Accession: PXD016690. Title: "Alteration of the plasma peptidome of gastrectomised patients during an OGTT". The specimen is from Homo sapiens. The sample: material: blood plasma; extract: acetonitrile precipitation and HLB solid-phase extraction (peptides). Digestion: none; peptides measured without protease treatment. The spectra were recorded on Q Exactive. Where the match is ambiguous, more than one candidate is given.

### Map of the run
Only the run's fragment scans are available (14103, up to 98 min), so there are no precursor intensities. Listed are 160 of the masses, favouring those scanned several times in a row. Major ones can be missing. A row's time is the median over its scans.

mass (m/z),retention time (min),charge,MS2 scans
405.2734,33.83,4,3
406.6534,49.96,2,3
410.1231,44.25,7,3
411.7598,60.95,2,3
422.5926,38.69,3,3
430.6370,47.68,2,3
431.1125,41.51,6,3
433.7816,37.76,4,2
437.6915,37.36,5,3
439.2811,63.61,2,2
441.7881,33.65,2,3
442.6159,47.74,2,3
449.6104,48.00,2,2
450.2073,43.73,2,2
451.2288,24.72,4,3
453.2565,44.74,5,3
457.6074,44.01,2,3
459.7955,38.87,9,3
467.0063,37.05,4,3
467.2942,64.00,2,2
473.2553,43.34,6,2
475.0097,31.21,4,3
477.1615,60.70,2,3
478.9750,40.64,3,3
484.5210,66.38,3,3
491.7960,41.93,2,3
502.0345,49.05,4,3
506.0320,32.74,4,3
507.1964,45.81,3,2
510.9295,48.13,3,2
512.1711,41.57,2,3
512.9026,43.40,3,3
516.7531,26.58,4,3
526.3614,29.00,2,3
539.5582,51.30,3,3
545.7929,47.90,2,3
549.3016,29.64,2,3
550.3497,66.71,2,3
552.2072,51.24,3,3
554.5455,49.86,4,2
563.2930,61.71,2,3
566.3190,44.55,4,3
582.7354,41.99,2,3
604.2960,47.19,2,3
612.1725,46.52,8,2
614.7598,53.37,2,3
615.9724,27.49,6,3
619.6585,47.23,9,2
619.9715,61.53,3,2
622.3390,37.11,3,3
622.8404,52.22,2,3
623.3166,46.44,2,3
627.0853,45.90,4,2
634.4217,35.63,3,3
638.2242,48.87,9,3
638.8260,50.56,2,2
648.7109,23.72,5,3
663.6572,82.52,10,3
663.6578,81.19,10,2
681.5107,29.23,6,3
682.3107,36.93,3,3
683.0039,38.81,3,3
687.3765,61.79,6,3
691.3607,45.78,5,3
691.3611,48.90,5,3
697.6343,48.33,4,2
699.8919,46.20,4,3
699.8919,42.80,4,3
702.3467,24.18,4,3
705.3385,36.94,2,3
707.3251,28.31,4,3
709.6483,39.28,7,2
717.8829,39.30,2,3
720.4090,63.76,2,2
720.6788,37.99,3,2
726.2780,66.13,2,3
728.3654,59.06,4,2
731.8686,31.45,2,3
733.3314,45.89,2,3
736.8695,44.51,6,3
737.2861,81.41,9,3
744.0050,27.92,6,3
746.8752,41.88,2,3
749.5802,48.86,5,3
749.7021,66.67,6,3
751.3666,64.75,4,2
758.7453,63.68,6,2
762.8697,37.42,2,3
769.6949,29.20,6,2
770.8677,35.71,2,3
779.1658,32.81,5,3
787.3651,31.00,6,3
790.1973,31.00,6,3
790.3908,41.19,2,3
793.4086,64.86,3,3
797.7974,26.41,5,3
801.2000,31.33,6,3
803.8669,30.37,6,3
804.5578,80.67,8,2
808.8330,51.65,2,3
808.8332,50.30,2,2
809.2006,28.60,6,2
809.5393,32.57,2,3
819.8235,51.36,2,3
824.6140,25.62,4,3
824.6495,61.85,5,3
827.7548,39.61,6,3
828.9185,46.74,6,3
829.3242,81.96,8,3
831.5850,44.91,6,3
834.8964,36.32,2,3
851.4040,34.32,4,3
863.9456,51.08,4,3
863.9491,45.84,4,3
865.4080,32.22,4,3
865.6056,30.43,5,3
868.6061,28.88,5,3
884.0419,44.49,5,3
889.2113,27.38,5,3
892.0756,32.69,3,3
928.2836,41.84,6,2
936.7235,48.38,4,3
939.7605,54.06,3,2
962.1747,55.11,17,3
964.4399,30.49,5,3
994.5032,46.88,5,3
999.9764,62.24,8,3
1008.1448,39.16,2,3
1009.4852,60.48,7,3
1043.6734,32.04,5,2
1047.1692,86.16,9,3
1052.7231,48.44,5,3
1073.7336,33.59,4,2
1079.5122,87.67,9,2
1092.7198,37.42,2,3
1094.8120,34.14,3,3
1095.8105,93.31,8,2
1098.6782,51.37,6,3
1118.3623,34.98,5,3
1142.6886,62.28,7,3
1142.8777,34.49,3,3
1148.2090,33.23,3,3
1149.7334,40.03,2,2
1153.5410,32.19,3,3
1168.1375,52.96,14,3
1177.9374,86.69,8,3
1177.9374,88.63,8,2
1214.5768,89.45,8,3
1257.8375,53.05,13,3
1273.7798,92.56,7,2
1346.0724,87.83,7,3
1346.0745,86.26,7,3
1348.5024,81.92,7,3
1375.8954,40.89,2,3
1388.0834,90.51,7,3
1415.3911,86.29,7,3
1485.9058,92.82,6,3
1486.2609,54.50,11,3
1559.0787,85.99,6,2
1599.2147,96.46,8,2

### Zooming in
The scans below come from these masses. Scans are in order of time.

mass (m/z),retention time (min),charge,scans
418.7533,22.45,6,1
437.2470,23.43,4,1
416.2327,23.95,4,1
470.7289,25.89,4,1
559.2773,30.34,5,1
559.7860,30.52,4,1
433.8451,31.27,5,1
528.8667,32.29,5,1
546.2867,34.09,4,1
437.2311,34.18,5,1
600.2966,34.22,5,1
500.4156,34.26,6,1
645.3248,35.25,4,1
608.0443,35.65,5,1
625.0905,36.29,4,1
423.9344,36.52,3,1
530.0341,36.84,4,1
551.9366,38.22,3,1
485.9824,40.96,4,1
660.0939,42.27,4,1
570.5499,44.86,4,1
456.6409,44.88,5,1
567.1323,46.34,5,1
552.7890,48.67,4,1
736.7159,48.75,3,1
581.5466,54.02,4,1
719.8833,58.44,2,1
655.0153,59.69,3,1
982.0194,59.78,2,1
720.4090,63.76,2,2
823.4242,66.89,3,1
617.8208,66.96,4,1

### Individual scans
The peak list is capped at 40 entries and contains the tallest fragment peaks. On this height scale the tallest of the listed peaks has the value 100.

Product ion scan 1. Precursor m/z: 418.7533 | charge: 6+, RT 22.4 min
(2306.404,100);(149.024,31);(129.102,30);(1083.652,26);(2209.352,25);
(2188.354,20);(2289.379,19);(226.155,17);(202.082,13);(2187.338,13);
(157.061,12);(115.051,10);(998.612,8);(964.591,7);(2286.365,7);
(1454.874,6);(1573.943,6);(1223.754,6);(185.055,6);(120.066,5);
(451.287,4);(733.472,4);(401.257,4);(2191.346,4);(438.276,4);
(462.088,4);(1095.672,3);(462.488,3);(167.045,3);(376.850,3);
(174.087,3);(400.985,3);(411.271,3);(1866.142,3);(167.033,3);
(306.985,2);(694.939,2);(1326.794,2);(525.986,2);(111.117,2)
Match: SNPPKPKGKPPAPKPASPKKNIKT
Reliability: 60%
Competing matches: none in contention
Labelled peaks: y1 = 120.07 | y10 = 1083.65 | y15 = 1573.94 | y21 = 2209.35 | y22 = 2306.40 | b2 = 202.08 | y21-H2O = 2191.35 | y22-NH3 = 2289.38 | b2-NH3 = 185.06 | a2 = 174.09 | internal-PK = 226.16 | internal-KPKG = 411.27

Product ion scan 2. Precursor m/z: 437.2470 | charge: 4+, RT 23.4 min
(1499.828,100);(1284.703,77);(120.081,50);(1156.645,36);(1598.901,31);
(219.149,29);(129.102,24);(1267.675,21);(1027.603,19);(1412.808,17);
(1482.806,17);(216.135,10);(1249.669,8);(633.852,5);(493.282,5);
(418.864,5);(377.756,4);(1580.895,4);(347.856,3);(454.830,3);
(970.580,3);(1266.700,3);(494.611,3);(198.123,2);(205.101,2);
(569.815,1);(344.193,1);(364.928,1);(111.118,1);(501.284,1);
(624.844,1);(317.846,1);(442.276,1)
Match: FVSKQEGSEVVKRPR
Reliability: 99%
Competing matches: none in contention
Labelled peaks: y5+++ = 219.15 | y6++ = 377.76 | y7++ = 442.28 | y8 = 970.58 | y9 = 1027.60 | y10 = 1156.65 | y11 = 1284.70 | y12 = 1412.81 | y13 = 1499.83 | y14 = 1598.90 | y10-H2O++ = 569.82 | y11-H2O = 1266.70 | y11-NH3 = 1267.68 | y11-H2O++ = 633.85 | y13-NH3 = 1482.81 | y14-H2O = 1580.90 | internal-SK-H2O = 198.12 | internal-SK = 216.14 | internal-SKQ = 344.19 | immonium F = 120.08

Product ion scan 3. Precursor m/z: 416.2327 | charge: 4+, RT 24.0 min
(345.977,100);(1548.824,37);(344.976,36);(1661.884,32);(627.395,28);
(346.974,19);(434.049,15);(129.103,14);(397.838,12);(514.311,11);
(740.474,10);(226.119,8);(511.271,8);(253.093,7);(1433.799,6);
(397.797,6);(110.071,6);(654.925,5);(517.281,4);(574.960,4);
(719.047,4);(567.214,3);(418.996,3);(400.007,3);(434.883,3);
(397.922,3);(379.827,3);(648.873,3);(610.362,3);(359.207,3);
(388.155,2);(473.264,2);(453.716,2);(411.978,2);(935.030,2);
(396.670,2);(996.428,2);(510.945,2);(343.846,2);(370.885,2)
Match: LDHENANKILNRPK
Reliability: 90%
Competing matches: none in contention
Labelled peaks: y4 = 514.31 | y5 = 627.40 | y6 = 740.47 | y11++ = 648.87 | y12 = 1433.80 | y12++++ = 359.21 | y13 = 1548.82 | y1-H2O = 129.10 | y5-NH3 = 610.36 | precursor-NH3++++ = 411.98 | immonium H = 110.07

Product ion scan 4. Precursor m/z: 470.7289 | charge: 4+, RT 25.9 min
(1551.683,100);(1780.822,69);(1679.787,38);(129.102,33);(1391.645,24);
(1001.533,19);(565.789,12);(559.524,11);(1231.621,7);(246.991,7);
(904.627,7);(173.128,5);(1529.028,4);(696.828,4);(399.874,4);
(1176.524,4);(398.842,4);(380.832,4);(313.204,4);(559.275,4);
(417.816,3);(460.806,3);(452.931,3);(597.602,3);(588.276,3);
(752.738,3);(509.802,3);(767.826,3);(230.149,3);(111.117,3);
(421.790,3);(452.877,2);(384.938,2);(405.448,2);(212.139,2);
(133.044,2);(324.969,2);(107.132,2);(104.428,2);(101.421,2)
Match: VTKC(cam)C(cam)TESLVNRRPC(cam)
Reliability: 99%
Competing matches: none in contention
Labelled peaks: y8 = 1001.53 | y9++ = 565.79 | y10 = 1231.62 | y11 = 1391.65 | y12 = 1551.68 | y13 = 1679.79 | y14 = 1780.82 | y12-NH3++ = 767.83 | a2 = 173.13 | internal-TK-H2O = 212.14 | internal-TK = 230.15 | immonium C(cam) = 133.04

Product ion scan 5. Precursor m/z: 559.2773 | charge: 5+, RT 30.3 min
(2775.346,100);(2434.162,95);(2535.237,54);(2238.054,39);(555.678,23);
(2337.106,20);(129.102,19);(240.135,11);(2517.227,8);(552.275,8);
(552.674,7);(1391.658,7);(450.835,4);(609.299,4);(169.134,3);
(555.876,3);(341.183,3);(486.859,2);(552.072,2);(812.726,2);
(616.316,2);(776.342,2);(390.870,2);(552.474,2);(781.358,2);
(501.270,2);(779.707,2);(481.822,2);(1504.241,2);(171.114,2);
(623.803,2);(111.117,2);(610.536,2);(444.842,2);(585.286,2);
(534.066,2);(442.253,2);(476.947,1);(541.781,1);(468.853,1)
Match: EKTPVSDRVTKC(cam)C(cam)TESLVNRRPC(cam)
Reliability: 90%
Competing matches: none in contention
Labelled peaks: y8++ = 501.27 | y10++ = 616.32 | y11 = 1391.66 | y12++ = 776.34 | y18 = 2238.05 | y19 = 2337.11 | y19+++ = 779.71 | y20 = 2434.16 | y21 = 2535.24 | b21 = 2517.23 | b2-H2O = 240.14 | b3-H2O = 341.18 | precursor-H2O^5 = 555.68 | precursor-NH3^5 = 555.88

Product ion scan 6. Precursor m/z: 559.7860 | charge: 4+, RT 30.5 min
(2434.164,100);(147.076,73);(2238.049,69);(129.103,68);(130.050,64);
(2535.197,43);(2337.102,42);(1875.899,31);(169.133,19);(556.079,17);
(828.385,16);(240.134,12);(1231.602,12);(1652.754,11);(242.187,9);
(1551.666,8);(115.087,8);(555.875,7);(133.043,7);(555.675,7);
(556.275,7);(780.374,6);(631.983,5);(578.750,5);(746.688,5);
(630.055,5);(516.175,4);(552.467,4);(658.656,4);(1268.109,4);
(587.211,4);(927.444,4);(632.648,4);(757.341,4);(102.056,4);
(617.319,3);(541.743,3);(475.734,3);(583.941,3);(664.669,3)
Match: KLPEC(cam)EAVC(cam)GKPKNPANPVQ
Reliability: 90%
Competing matches: none in contention
Labelled peaks: y1 = 147.08 | b2 = 242.19 | b6 = 757.34 | b7 = 828.39 | b8 = 927.44 | b17+++ = 631.98 | y1-NH3 = 130.05 | b17-H2O = 1875.90 | internal-PEC(cam)E = 516.18 | internal-PEC(cam)EA = 587.21 | immonium E = 102.06 | immonium C(cam) = 133.04

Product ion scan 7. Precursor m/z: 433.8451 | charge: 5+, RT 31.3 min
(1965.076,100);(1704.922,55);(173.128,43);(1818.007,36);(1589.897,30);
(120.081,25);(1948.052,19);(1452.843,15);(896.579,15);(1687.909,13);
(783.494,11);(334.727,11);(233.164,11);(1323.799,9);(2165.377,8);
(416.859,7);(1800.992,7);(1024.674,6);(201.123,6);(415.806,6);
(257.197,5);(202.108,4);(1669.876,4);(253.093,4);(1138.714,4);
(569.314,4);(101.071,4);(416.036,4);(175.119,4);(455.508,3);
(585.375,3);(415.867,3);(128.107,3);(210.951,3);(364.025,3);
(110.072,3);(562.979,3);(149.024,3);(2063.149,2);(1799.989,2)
Match: TVFLDHENANKILNRPKR
Reliability: 99%
Competing matches: none in contention
Labelled peaks: y1 = 175.12 | y6 = 783.49 | y7 = 896.58 | y8 = 1024.67 | y9 = 1138.71 | y11 = 1323.80 | y12 = 1452.84 | y13 = 1589.90 | y14 = 1704.92 | y15 = 1818.01 | y16 = 1965.08 | b2 = 201.12 | y14-NH3 = 1687.91 | y15-H2O = 1799.99 | y15-NH3 = 1800.99 | y16-NH3 = 1948.05 | a2 = 173.13 | internal-DH = 253.09 | immonium H = 110.07 | immonium F = 120.08

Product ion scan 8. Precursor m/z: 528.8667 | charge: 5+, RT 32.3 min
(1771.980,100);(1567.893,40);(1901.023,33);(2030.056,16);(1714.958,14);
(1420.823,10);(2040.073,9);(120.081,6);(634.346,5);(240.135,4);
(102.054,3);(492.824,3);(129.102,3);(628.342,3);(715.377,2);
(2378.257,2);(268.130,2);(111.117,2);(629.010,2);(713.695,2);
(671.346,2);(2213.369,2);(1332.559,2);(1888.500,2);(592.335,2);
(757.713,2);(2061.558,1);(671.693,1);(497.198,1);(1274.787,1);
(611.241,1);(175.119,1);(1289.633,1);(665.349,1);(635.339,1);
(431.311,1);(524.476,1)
Match: (pyro)-QGVNDNEEGFFSARGHRPLDKKR
Reliability: 90%
Competing matches: none in contention
Labelled peaks: y1 = 175.12 | y3 = 431.31 | y12 = 1420.82 | y13 = 1567.89 | y14 = 1714.96 | y15 = 1771.98 | y16 = 1901.02 | y16+++ = 634.35 | y17 = 2030.06 | y18+++ = 715.38 | b3 = 268.13 | b5 = 497.20 | b6 = 611.24 | a3 = 240.14 | immonium E = 102.05 | immonium F = 120.08

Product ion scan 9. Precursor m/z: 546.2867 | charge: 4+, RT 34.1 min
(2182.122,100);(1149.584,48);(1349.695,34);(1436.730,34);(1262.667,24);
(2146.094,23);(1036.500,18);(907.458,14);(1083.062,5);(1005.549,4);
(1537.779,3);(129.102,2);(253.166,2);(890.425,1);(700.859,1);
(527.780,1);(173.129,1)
Match: LRKC(cam)STSSLLEAC(cam)TFRRP
Reliability: 90%
Competing matches: none in contention
Labelled peaks: y7 = 907.46 | y8 = 1036.50 | y9 = 1149.58 | y10 = 1262.67 | y11 = 1349.70 | y12 = 1436.73 | y13 = 1537.78 | y7-NH3 = 890.43 | b2-NH3 = 253.17 | precursor = 2182.12

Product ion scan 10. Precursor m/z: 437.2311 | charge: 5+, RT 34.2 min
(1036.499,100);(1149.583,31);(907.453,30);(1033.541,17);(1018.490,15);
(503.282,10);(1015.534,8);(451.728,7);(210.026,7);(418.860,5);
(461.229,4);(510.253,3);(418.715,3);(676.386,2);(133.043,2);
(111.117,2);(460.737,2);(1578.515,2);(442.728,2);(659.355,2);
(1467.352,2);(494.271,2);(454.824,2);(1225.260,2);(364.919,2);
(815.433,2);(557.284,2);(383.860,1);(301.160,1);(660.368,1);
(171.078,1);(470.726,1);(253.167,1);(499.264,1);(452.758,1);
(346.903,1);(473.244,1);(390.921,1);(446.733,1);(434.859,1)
Same neutral mass as scan 9, in a different charge state and at about the same time. The peaks in common include that scan's y7, y8 and y9.
Match: LRKC(cam)STSSLLEAC(cam)TFRRP
Reliability: 90%
Competing matches: none in contention
Labelled peaks: y5 = 676.39 | y6++ = 418.72 | y7 = 907.45 | y8 = 1036.50 | y9 = 1149.58 | y9+++ = 383.86 | b8++ = 460.74 | b9 = 1033.54 | y5-NH3 = 659.36 | y8-H2O = 1018.49 | b2-NH3 = 253.17 | b8-H2O++ = 451.73 | b9-H2O = 1015.53 | immonium C(cam) = 133.04

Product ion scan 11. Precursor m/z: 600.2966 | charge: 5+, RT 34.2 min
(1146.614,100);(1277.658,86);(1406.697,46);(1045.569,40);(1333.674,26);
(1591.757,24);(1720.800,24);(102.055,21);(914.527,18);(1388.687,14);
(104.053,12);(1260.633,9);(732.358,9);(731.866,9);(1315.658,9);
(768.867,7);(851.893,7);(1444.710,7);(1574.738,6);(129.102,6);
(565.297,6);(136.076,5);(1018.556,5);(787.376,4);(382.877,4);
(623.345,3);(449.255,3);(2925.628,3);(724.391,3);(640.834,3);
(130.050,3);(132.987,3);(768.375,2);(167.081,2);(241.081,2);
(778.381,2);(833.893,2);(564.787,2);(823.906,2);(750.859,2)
Match: ELRIETKGQYDEEEMTMQQAKRRQ
Reliability: 90%
Competing matches: none in contention
Labelled peaks: y7 = 914.53 | y8 = 1045.57 | y9 = 1146.61 | y9+++ = 382.88 | y10 = 1277.66 | y11 = 1406.70 | y12++ = 768.38 | b11 = 1333.67 | b12++ = 731.87 | b13 = 1591.76 | b14 = 1720.80 | y1-NH3 = 130.05 | y7-NH3++ = 449.26 | y9-NH3++ = 565.30 | y10-NH3 = 1260.63 | y11-H2O = 1388.69 | b5-H2O = 623.35 | b6-H2O = 724.39 | b11-H2O = 1315.66 | b12-H2O = 1444.71 | b13-NH3 = 1574.74 | b13-H2O++ = 787.38 | b14-H2O++ = 851.89 | a1 = 102.06 | immonium M = 104.05 | immonium Y = 136.08

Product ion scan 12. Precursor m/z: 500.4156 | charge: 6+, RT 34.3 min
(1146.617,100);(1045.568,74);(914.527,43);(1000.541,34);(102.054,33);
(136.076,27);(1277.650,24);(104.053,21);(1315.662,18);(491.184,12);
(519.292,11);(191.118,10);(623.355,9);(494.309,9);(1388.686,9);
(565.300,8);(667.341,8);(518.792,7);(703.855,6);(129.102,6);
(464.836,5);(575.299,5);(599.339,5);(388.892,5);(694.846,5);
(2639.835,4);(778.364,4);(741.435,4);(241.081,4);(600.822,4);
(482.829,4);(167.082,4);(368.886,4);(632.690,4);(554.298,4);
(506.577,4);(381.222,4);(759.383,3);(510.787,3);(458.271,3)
Same neutral mass as scan 11, at another charge and at about the same time. Recurring here: that scan's y7, y8, y9 and y10.
Match: ELRIETKGQYDEEEMTMQQAKRRQ
Reliability: 90%
Competing matches: none in contention
Labelled peaks: y7 = 914.53 | y8 = 1045.57 | y9 = 1146.62 | y10 = 1277.65 | y11++ = 703.86 | b11++ = 667.34 | y9-NH3++ = 565.30 | y11-H2O = 1388.69 | y11-H2O++ = 694.85 | b3-H2O = 381.22 | b3-H2O++ = 191.12 | b4-H2O = 494.31 | b5-H2O = 623.36 | b9-H2O++ = 519.29 | b10-H2O++ = 600.82 | b11-H2O = 1315.66 | a1 = 102.05 | internal-EEMT = 491.18 | immonium M = 104.05 | immonium Y = 136.08

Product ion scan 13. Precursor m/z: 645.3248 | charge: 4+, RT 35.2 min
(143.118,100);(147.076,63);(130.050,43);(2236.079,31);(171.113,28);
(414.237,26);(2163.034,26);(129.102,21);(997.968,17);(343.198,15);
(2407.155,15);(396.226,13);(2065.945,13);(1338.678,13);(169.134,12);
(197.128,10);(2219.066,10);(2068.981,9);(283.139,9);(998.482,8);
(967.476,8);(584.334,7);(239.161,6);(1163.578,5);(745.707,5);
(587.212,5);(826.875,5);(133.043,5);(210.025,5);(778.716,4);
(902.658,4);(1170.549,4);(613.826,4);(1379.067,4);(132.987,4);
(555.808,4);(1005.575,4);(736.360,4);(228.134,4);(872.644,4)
Compared with scan 6, the neutral mass is about 342.16 Da heavier. Recurring here: that scan's y1. Moved by the same mass: that scan's b2 to 584.33 (b6 here), b7 to 1170.55 (b11 here).
Match: AVGDKLPEC(cam)EAVC(cam)GKPKNPANPVQ
Reliability: 90%
Competing matches: none in contention
Labelled peaks: y1 = 147.08 | y3 = 343.20 | y18++ = 997.97 | b2 = 171.11 | b3 = 228.13 | b6 = 584.33 | b11 = 1170.55 | b21 = 2236.08 | y1-NH3 = 130.05 | b21-NH3 = 2219.07 | a2 = 143.12 | internal-PV-CO = 169.13 | internal-PV = 197.13 | internal-NPA = 283.14 | internal-GDKL = 414.24 | internal-PEC(cam)EA = 587.21 | immonium C(cam) = 133.04

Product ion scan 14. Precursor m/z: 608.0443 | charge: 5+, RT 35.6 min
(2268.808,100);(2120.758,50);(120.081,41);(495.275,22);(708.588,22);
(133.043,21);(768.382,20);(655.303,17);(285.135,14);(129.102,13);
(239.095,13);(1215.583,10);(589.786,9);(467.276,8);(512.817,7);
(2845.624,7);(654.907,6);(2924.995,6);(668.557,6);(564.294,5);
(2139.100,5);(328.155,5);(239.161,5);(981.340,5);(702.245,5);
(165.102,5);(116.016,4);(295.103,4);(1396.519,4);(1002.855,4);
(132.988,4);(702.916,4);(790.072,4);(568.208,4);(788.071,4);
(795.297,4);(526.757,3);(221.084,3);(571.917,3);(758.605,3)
Match: HFPIC(cam)IFC(cam)C(cam)GC(cam)C(cam)HRSKC(cam)GMC(cam)C(cam)KT
Reliability: 60%
Competing matches: none in contention
Labelled peaks: y17 = 2268.81 | b2 = 285.14 | b4 = 495.28 | b5 = 655.30 | b5++ = 328.16 | b6 = 768.38 | a4 = 467.28 | immonium F = 120.08 | immonium C(cam) = 133.04

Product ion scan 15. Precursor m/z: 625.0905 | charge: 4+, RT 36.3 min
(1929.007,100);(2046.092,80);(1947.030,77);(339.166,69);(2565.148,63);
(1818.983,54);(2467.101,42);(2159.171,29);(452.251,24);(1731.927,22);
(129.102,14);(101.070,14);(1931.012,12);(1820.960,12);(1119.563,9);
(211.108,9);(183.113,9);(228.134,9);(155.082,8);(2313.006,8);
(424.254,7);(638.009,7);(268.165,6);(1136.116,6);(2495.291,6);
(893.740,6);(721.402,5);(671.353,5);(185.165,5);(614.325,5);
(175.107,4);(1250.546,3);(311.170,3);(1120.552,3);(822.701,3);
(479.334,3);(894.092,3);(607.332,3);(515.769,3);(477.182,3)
Match: (pyro)-QVQLVQSGAEVKKPGSSVKVSC(cam)KA
Reliability: 90%
Competing matches: none in contention
Labelled peaks: y11 = 1119.56 | y17 = 1731.93 | y18 = 1818.98 | y19 = 1947.03 | y20 = 2046.09 | y21 = 2159.17 | b2 = 211.11 | b3 = 339.17 | b4 = 452.25 | y19-H2O = 1929.01 | a2 = 183.11 | a3 = 311.17 | a4 = 424.25 | internal-PG = 155.08 | internal-VQ = 228.13 | immonium Q = 101.07

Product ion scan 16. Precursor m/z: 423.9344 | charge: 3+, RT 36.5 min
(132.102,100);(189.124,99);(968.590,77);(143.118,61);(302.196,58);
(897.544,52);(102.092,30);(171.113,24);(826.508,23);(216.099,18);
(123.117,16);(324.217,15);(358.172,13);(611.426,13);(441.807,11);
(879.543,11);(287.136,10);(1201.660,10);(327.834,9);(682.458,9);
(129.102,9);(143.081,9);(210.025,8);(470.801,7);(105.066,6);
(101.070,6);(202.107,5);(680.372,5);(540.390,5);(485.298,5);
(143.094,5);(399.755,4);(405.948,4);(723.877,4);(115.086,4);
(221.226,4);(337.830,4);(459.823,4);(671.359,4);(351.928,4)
Match: KKLVAASQAALGL
Reliability: 99%
Competing matches: none in contention
Labelled peaks: y1 = 132.10 | y2 = 189.12 | b2++ = 129.10 | b5 = 540.39 | b6 = 611.43 | b8 = 826.51 | b9 = 897.54 | b10 = 968.59 | y2-H2O = 171.11 | b9-H2O = 879.54 | internal-AA-CO = 115.09 | internal-AA = 143.08 | internal-SQ = 216.10 | internal-ASQ = 287.14 | internal-AASQ = 358.17 | immonium Q = 101.07

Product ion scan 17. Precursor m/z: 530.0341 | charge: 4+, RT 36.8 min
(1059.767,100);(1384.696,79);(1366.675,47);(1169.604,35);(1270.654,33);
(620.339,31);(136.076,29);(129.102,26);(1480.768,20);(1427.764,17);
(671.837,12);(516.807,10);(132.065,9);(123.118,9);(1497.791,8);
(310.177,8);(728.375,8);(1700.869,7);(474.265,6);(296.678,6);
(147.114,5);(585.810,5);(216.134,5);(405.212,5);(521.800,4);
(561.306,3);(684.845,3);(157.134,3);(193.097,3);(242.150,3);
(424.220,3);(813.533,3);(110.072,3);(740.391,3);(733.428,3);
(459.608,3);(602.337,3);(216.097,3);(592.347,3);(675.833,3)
Match: SKAIGYLNTGYQRQLNYK
Reliability: 90%
Competing matches: none in contention
Labelled peaks: y1 = 147.11 | y2 = 310.18 | y3 = 424.22 | y9 = 1169.60 | y10 = 1270.65 | y11 = 1384.70 | y12 = 1497.79 | b2 = 216.13 | b6 = 620.34 | b7 = 733.43 | y1-H2O = 129.10 | y11-H2O = 1366.68 | y12-NH3 = 1480.77 | y12-H2O++ = 740.39 | y14-NH3 = 1700.87 | b6-H2O = 602.34 | a6 = 592.35 | internal-NT = 216.10 | internal-QL = 242.15 | internal-AIGY = 405.21 | immonium Y = 136.08

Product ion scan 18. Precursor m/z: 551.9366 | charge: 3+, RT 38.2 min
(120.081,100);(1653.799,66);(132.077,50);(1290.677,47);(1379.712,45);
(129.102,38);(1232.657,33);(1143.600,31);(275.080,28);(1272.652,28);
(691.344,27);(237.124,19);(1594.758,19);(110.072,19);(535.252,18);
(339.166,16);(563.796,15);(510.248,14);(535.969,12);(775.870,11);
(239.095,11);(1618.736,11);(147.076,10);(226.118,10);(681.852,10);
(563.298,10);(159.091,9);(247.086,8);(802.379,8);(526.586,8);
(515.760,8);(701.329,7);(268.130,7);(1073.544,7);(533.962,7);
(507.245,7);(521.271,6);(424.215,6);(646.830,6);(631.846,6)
Match: NC(cam)FAIRHFENKFA
Reliability: 85%
Competing matches: none in contention
Labelled peaks: y2 = 237.12 | y10 = 1232.66 | y11 = 1379.71 | b2 = 275.08 | y8-H2O++ = 515.76 | y9-H2O = 1143.60 | y11-NH3++ = 681.85 | a2 = 247.09 | precursor = 1653.80 | immonium H = 110.07 | immonium F = 120.08

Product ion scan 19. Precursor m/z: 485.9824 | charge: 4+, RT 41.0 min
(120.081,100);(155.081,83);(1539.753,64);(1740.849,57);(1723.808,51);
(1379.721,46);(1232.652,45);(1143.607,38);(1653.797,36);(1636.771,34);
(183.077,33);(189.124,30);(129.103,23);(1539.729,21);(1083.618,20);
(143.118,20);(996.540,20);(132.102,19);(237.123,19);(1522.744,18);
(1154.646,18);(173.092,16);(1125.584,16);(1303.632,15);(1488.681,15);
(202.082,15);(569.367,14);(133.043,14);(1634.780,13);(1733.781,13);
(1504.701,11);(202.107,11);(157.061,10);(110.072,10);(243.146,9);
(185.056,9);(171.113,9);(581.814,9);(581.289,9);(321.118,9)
Against scan 18, the neutral mass is about 287.11 Da heavier. Recurring here: that scan's y2, y10 and y11.
Match: EASNC(cam)FAIRHFENKFA
Reliability: 90%
Competing matches: none in contention
Labelled peaks: y2 = 237.12 | y10 = 1232.65 | y11 = 1379.72 | y12 = 1539.75 | y13 = 1653.80 | y9-H2O = 1143.61 | y13-NH3 = 1636.77 | y14-NH3 = 1723.81 | b2-H2O = 183.08 | a2 = 173.09 | internal-SN = 202.08 | internal-NK = 243.15 | immonium H = 110.07 | immonium F = 120.08 | immonium C(cam) = 133.04

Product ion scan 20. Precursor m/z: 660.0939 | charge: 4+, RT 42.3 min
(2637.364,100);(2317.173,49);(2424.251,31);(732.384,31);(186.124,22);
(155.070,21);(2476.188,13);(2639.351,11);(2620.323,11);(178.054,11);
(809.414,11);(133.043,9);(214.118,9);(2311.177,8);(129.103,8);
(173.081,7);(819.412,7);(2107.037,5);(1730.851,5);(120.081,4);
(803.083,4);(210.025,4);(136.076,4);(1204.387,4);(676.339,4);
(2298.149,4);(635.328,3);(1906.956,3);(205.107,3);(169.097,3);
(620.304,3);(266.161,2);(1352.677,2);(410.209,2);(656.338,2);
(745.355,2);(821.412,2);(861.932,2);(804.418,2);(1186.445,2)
Match: NVNFQKAINEKLGQYASPTAKRC(cam)
Reliability: 90%
Competing matches: none in contention
Labelled peaks: y5 = 635.33 | y6 = 732.38 | y7 = 819.41 | y7++ = 410.21 | y12++ = 676.34 | y15++ = 861.93 | y17 = 1906.96 | y21 = 2424.25 | b2 = 214.12 | a2 = 186.12 | precursor = 2637.36 | immonium F = 120.08 | immonium C(cam) = 133.04 | immonium Y = 136.08

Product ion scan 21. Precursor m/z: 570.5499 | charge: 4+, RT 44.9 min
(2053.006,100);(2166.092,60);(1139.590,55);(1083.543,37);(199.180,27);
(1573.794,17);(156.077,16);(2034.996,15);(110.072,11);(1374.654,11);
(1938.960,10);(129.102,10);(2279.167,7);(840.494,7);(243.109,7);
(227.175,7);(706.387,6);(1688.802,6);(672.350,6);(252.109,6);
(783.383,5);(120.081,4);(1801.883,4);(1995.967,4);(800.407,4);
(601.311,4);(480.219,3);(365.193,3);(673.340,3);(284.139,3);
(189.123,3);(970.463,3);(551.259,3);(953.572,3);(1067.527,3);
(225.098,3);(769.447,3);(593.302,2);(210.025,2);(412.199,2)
Match: ILGGHLDAKGSFPWQAKMVSH
Reliability: 99%
Competing matches: none in contention
Labelled peaks: y1 = 156.08 | y2 = 243.11 | y5 = 601.31 | y6 = 672.35 | y7 = 800.41 | y9 = 1083.54 | y12 = 1374.65 | y14 = 1573.79 | y15 = 1688.80 | y16 = 1801.88 | y17 = 1938.96 | y18 = 1995.97 | y19 = 2053.01 | y20 = 2166.09 | b2 = 227.18 | b7 = 706.39 | y2-H2O = 225.10 | y7-NH3 = 783.38 | y19-H2O = 2035.00 | a2 = 199.18 | precursor = 2279.17 | internal-GGH = 252.11 | internal-PW = 284.14 | internal-LGGH = 365.19 | internal-PWQ = 412.20 | immonium H = 110.07 | immonium F = 120.08

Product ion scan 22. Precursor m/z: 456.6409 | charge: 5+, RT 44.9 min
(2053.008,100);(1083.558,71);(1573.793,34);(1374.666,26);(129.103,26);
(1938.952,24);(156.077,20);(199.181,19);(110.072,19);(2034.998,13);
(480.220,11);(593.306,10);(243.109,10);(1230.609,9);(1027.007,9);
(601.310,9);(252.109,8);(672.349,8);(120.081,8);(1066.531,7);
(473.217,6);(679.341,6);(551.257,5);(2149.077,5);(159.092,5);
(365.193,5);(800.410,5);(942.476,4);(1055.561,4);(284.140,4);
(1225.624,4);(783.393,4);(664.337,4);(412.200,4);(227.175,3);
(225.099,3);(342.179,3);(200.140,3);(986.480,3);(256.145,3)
The same neutral mass as scan 21, in a different charge state and at about the same time. Recurring here: scan 21's y2, y5, y6, y7, y12, y14, y17 and y19.
Match: ILGGHLDAKGSFPWQAKMVSH
Reliability: 99%
Competing matches: none in contention
Labelled peaks: y1 = 156.08 | y2 = 243.11 | y3 = 342.18 | y4 = 473.22 | y5 = 601.31 | y6 = 672.35 | y7 = 800.41 | y8 = 986.48 | y10 = 1230.61 | y12 = 1374.67 | y14 = 1573.79 | y17 = 1938.95 | y19 = 2053.01 | y19++ = 1027.01 | b2 = 227.18 | y2-H2O = 225.10 | y7-NH3 = 783.39 | y19-H2O = 2035.00 | y20-NH3 = 2149.08 | a2 = 199.18 | internal-AK = 200.14 | internal-GGH = 252.11 | internal-PW-CO = 256.15 | internal-PW = 284.14 | internal-LGGH = 365.19 | internal-PWQ = 412.20 | immonium H = 110.07 | immonium F = 120.08 | immonium W = 159.09

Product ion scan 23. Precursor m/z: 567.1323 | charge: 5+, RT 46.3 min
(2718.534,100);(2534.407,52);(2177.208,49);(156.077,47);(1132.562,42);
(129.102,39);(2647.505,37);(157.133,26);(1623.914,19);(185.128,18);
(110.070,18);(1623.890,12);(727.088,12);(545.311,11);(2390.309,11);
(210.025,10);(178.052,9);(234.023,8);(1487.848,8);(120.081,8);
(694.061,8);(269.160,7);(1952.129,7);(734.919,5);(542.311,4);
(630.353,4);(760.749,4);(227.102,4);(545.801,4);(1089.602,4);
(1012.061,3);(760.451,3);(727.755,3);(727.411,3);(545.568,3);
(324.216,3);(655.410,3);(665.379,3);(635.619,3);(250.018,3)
Match: IAIKQTPELTLHEIVC(cam)PKKLHILH
Reliability: 90%
Competing matches: none in contention
Labelled peaks: y1 = 156.08 | y2 = 269.16 | y13 = 1623.91 | y17+++ = 694.06 | y18 = 2177.21 | y21 = 2534.41 | y22 = 2647.51 | y23 = 2718.53 | b2 = 185.13 | b6 = 655.41 | y12-H2O++ = 734.92 | a2 = 157.13 | internal-PE = 227.10 | immonium H = 110.07

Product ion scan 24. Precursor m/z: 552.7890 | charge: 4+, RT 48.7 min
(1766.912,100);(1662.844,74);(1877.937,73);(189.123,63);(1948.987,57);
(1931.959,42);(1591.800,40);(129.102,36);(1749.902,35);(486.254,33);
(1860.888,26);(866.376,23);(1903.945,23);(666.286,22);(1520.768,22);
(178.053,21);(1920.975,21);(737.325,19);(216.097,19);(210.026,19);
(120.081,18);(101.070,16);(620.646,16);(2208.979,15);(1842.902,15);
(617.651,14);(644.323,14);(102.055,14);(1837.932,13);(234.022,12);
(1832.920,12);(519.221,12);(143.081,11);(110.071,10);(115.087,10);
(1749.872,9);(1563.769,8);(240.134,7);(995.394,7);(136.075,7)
Match: KETC(cam)FAEEGKKLVAASQAALG
Reliability: 99%
Competing matches: none in contention
Labelled peaks: y2 = 189.12 | b4 = 519.22 | b5 = 666.29 | b6 = 737.33 | b7 = 866.38 | b8 = 995.39 | b13 = 1520.77 | b14 = 1591.80 | b15 = 1662.84 | b16 = 1749.87 | b17 = 1877.94 | b18 = 1948.99 | y18-NH3 = 1832.92 | b2-H2O = 240.13 | b17-NH3 = 1860.89 | b18-NH3 = 1931.96 | a18 = 1920.98 | internal-AA-CO = 115.09 | internal-AA = 143.08 | internal-SQ = 216.10 | immonium Q = 101.07 | immonium E = 102.06 | immonium F = 120.08

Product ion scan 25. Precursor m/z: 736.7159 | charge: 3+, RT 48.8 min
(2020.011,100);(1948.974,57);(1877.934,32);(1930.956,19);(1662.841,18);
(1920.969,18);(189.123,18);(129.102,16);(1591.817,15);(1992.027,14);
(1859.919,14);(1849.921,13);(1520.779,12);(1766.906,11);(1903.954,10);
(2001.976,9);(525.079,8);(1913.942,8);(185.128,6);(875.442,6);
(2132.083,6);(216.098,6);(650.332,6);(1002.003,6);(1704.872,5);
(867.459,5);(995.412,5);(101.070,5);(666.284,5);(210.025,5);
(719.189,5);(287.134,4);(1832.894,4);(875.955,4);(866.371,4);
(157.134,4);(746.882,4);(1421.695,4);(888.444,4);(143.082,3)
Same neutral mass as scan 24, in a different charge state and at about the same time. Recurring here: scan 24's b7, b8, b13, b14, b15, b17, b18 and y2.
Match: KETC(cam)FAEEGKKLVAASQAALG
Reliability: 99%
Competing matches: none in contention
Labelled peaks: y2 = 189.12 | y18 = 1849.92 | b5 = 666.28 | b7 = 866.37 | b8 = 995.41 | b12 = 1421.70 | b13 = 1520.78 | b14 = 1591.82 | b15 = 1662.84 | b16++ = 875.44 | b17 = 1877.93 | b18 = 1948.97 | b19 = 2020.01 | y18-NH3 = 1832.89 | b17-H2O = 1859.92 | b18-H2O = 1930.96 | b19-H2O = 2001.98 | b19-NH3++ = 1002.00 | a18 = 1920.97 | a19 = 1992.03 | internal-AA = 143.08 | internal-AL-CO = 157.13 | internal-AL = 185.13 | internal-SQ = 216.10 | internal-ASQ = 287.13 | immonium Q = 101.07

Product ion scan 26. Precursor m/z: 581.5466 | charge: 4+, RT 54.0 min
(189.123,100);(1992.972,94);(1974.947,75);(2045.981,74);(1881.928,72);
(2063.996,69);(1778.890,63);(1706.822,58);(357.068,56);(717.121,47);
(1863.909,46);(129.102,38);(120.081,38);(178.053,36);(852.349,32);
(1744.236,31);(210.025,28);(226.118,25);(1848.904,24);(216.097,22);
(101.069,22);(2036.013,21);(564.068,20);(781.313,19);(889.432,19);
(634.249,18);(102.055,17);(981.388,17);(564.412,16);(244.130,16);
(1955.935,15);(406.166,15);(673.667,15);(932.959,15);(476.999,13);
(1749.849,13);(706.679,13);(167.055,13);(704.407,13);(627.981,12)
Against scan 24, this peptide measures about 115.03 Da heavier. Recurring here: that scan's y2. Moved by the same mass: scan 24's b4 to 634.25 (b5 here), b5 to 781.31 (b6 here), b6 to 852.35 (b7 here), b7 to 981.39 (b8 here), b14 to 1706.82 (b15 here).
Match: DKETC(cam)FAEEGKKLVAASQAALG
Reliability: 99%
Competing matches: none in contention
Labelled peaks: y2 = 189.12 | b2 = 244.13 | b5 = 634.25 | b6 = 781.31 | b7 = 852.35 | b8 = 981.39 | b15 = 1706.82 | b16++ = 889.43 | b17++ = 932.96 | b18 = 1992.97 | b19 = 2064.00 | b2-H2O = 226.12 | b18-H2O = 1974.95 | b19-H2O = 2045.98 | a19 = 2036.01 | internal-SQ = 216.10 | immonium Q = 101.07 | immonium E = 102.06 | immonium F = 120.08

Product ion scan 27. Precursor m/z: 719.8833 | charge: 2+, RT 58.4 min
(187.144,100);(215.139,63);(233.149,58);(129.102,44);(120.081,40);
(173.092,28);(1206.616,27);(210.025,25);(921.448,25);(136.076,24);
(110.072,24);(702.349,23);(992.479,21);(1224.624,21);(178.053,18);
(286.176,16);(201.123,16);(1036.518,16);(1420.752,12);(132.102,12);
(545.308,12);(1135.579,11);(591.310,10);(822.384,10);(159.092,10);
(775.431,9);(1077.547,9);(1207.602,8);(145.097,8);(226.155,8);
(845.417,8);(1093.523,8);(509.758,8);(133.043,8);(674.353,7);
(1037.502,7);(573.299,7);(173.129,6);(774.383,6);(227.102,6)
Match: TLFGDKLC(cam)TVATL
Reliability: 99%
Competing matches: none in contention
Labelled peaks: y1 = 132.10 | y2 = 233.15 | y11 = 1224.62 | b2 = 215.14 | b7 = 775.43 | b9 = 1036.52 | b10 = 1135.58 | b11 = 1206.62 | y3-H2O = 286.18 | y11-NH3 = 1207.60 | b9-H2O++ = 509.76 | a2 = 187.14 | internal-AT-CO = 145.10 | internal-AT = 173.09 | internal-TV-CO = 173.13 | internal-TV = 201.12 | immonium F = 120.08 | immonium C(cam) = 133.04

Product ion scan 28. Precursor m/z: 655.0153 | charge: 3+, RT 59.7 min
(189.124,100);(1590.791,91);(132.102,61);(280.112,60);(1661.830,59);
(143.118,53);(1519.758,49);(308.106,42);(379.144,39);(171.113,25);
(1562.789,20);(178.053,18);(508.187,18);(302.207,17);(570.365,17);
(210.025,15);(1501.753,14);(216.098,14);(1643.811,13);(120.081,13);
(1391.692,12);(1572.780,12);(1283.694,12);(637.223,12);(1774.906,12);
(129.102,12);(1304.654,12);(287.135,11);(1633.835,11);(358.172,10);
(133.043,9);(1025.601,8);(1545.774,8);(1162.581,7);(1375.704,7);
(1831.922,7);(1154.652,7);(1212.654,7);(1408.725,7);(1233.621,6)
Compared with scan 16, the neutral mass is about 693.24 Da heavier. Recurring here: scan 16's y1 and y2. Moved by the same mass: that scan's b5 to 1233.62 (b11 here), b6 to 1304.65 (b12 here), b8 to 1519.76 (b14 here), b9 to 1590.79 (b15 here), b10 to 1661.83 (b16 here).
Match: C(cam)FAEEGKKLVAASQAALGL
Reliability: 99%
Competing matches: none in contention
Labelled peaks: y1 = 132.10 | y2 = 189.12 | y3 = 302.21 | b2 = 308.11 | b3 = 379.14 | b4 = 508.19 | b5 = 637.22 | b10 = 1162.58 | b11 = 1233.62 | b12 = 1304.65 | b13 = 1391.69 | b14 = 1519.76 | b15 = 1590.79 | b16 = 1661.83 | b17 = 1774.91 | b18 = 1831.92 | y2-H2O = 171.11 | b14-H2O = 1501.75 | b15-H2O = 1572.78 | b16-H2O = 1643.81 | a1 = 133.04 | a2 = 280.11 | a15 = 1562.79 | a16 = 1633.84 | internal-SQ = 216.10 | internal-ASQ = 287.14 | internal-AASQ = 358.17 | immonium F = 120.08

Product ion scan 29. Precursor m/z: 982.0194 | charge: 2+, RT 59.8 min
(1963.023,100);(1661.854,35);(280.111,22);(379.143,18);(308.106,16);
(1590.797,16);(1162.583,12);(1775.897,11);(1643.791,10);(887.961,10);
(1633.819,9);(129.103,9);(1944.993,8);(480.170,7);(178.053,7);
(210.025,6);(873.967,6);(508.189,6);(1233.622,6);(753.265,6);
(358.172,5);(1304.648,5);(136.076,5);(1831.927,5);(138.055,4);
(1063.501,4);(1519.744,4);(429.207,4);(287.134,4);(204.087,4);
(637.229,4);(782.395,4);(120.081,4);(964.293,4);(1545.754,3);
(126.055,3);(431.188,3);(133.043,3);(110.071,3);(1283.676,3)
Same neutral mass as scan 28, in a different charge state and at about the same time. The peaks in common include that scan's b5, b10, b11, b12, b14, b15, b16 and b18.
Match: C(cam)FAEEGKKLVAASQAALGL
Reliability: 99%
Competing matches: none in contention
Labelled peaks: b2 = 308.11 | b3 = 379.14 | b4 = 508.19 | b5 = 637.23 | b10 = 1162.58 | b11 = 1233.62 | b12 = 1304.65 | b14 = 1519.74 | b15 = 1590.80 | b16 = 1661.85 | b17++ = 887.96 | b18 = 1831.93 | b16-H2O = 1643.79 | a1 = 133.04 | a2 = 280.11 | precursor = 1963.02 | internal-ASQ = 287.13 | internal-AASQ = 358.17 | immonium F = 120.08

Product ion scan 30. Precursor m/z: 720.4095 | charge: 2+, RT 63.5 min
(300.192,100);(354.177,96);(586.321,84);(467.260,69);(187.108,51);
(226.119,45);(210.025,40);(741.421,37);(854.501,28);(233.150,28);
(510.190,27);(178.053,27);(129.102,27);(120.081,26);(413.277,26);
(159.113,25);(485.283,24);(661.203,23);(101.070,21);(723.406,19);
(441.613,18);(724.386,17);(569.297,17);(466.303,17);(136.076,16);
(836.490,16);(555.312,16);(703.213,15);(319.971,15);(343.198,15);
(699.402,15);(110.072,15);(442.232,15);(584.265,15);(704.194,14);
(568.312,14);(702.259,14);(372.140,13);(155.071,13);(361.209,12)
Match: SVLLAQELPQQLT
Reliability: 99%
Competing matches: none in contention
Labelled peaks: y2 = 233.15 | y3 = 361.21 | y5 = 586.32 | y6 = 699.40 | b2 = 187.11 | b3 = 300.19 | b4 = 413.28 | b7 = 741.42 | b8 = 854.50 | y3-H2O = 343.20 | y5-H2O = 568.31 | y5-NH3 = 569.30 | b5-H2O = 466.30 | b7-H2O = 723.41 | b7-NH3 = 724.39 | b8-H2O = 836.49 | a2 = 159.11 | internal-PQ = 226.12 | internal-PQQ = 354.18 | internal-LAQE = 442.23 | internal-LPQQ = 467.26 | immonium Q = 101.07

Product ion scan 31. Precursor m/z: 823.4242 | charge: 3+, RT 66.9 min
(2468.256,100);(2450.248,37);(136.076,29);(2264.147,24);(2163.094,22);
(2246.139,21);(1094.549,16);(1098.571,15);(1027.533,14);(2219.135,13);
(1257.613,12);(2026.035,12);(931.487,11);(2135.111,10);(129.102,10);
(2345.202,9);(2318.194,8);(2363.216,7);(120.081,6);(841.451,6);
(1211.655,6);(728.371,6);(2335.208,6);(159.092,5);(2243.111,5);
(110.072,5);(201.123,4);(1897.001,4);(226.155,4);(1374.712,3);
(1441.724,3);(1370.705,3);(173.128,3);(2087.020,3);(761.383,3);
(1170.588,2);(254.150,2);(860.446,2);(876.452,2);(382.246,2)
Match: KPGVYTDVAYYLAWIREHTVS
Reliability: 99%
Competing matches: none in contention
Labelled peaks: y6 = 728.37 | y7 = 841.45 | y8 = 1027.53 | y9 = 1098.57 | y10 = 1211.66 | y11 = 1374.71 | y17 = 2087.02 | y19 = 2243.11 | y20++ = 1170.59 | b2 = 226.16 | b4 = 382.25 | b7 = 761.38 | b8 = 860.45 | b9 = 931.49 | b10 = 1094.55 | b11 = 1257.61 | b12 = 1370.71 | b13 = 1441.72 | b16 = 1897.00 | b17 = 2026.04 | b18 = 2163.09 | b19 = 2264.15 | b20 = 2363.22 | b19-H2O = 2246.14 | b20-H2O = 2345.20 | a18 = 2135.11 | a20 = 2335.21 | precursor = 2468.26 | internal-TV-CO = 173.13 | internal-TV = 201.12 | internal-PGV = 254.15 | immonium H = 110.07 | immonium Y = 136.08 | immonium W = 159.09

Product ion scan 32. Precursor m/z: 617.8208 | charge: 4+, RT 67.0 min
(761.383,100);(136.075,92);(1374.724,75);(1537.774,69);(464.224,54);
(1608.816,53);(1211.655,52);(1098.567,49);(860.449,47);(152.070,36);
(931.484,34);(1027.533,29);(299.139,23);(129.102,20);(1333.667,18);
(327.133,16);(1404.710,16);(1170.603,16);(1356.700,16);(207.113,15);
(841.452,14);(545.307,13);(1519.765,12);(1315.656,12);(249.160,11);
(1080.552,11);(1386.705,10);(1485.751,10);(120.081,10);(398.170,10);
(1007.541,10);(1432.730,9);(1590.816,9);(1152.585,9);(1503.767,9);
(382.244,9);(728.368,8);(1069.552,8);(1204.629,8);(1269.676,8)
Same neutral mass as scan 31, in a different charge state and at about the same time. Recurring here: scan 31's b8, b9, y6, y7, y8, y9, y10 and y11.
Match: KPGVYTDVAYYLAWIREHTVS
Reliability: 99%
Competing matches: none in contention
Labelled peaks: y6 = 728.37 | y7 = 841.45 | y8 = 1027.53 | y9 = 1098.57 | y10 = 1211.66 | y11 = 1374.72 | y12 = 1537.77 | y13 = 1608.82 | b4 = 382.24 | b5 = 545.31 | b7 = 761.38 | b8 = 860.45 | b9 = 931.48 | y9-H2O = 1080.55 | y11-H2O = 1356.70 | y12-H2O = 1519.77 | y13-H2O = 1590.82 | internal-YY-CO = 299.14 | internal-YY = 327.13 | internal-AYY = 398.17 | immonium Y = 136.08

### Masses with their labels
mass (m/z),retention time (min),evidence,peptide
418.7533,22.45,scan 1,SNPPKPKGKPPAPKPASPKKNIKT (uncertain)
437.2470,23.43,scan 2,FVSKQEGSEVVKRPR
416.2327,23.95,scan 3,LDHENANKILNRPK
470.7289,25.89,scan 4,VTKC(cam)C(cam)TESLVNRRPC(cam)
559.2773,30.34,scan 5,EKTPVSDRVTKC(cam)C(cam)TESLVNRRPC(cam)
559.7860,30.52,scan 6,KLPEC(cam)EAVC(cam)GKPKNPANPVQ
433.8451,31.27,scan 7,TVFLDHENANKILNRPKR
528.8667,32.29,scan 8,(pyro)-QGVNDNEEGFFSARGHRPLDKKR
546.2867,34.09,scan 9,LRKC(cam)STSSLLEAC(cam)TFRRP
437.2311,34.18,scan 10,LRKC(cam)STSSLLEAC(cam)TFRRP
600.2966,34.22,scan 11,ELRIETKGQYDEEEMTMQQAKRRQ
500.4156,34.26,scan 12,ELRIETKGQYDEEEMTMQQAKRRQ
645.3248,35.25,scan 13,AVGDKLPEC(cam)EAVC(cam)GKPKNPANPVQ
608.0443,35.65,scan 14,HFPIC(cam)IFC(cam)C(cam)GC(cam)C(cam)HRSKC(cam)GMC(cam)C(cam)KT (uncertain)
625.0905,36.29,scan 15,(pyro)-QVQLVQSGAEVKKPGSSVKVSC(cam)KA
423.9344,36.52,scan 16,KKLVAASQAALGL
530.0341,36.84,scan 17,SKAIGYLNTGYQRQLNYK
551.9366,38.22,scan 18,NC(cam)FAIRHFENKFA
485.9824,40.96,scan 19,EASNC(cam)FAIRHFENKFA
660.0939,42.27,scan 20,NVNFQKAINEKLGQYASPTAKRC(cam)
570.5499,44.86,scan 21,ILGGHLDAKGSFPWQAKMVSH
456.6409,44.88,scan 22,ILGGHLDAKGSFPWQAKMVSH
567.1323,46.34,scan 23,IAIKQTPELTLHEIVC(cam)PKKLHILH
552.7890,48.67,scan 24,KETC(cam)FAEEGKKLVAASQAALG
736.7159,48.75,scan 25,KETC(cam)FAEEGKKLVAASQAALG
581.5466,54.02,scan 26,DKETC(cam)FAEEGKKLVAASQAALG
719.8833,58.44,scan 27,TLFGDKLC(cam)TVATL
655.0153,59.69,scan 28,C(cam)FAEEGKKLVAASQAALGL
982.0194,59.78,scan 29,C(cam)FAEEGKKLVAASQAALGL
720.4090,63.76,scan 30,SVLLAQELPQQLT
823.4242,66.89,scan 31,KPGVYTDVAYYLAWIREHTVS
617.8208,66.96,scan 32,KPGVYTDVAYYLAWIREHTVS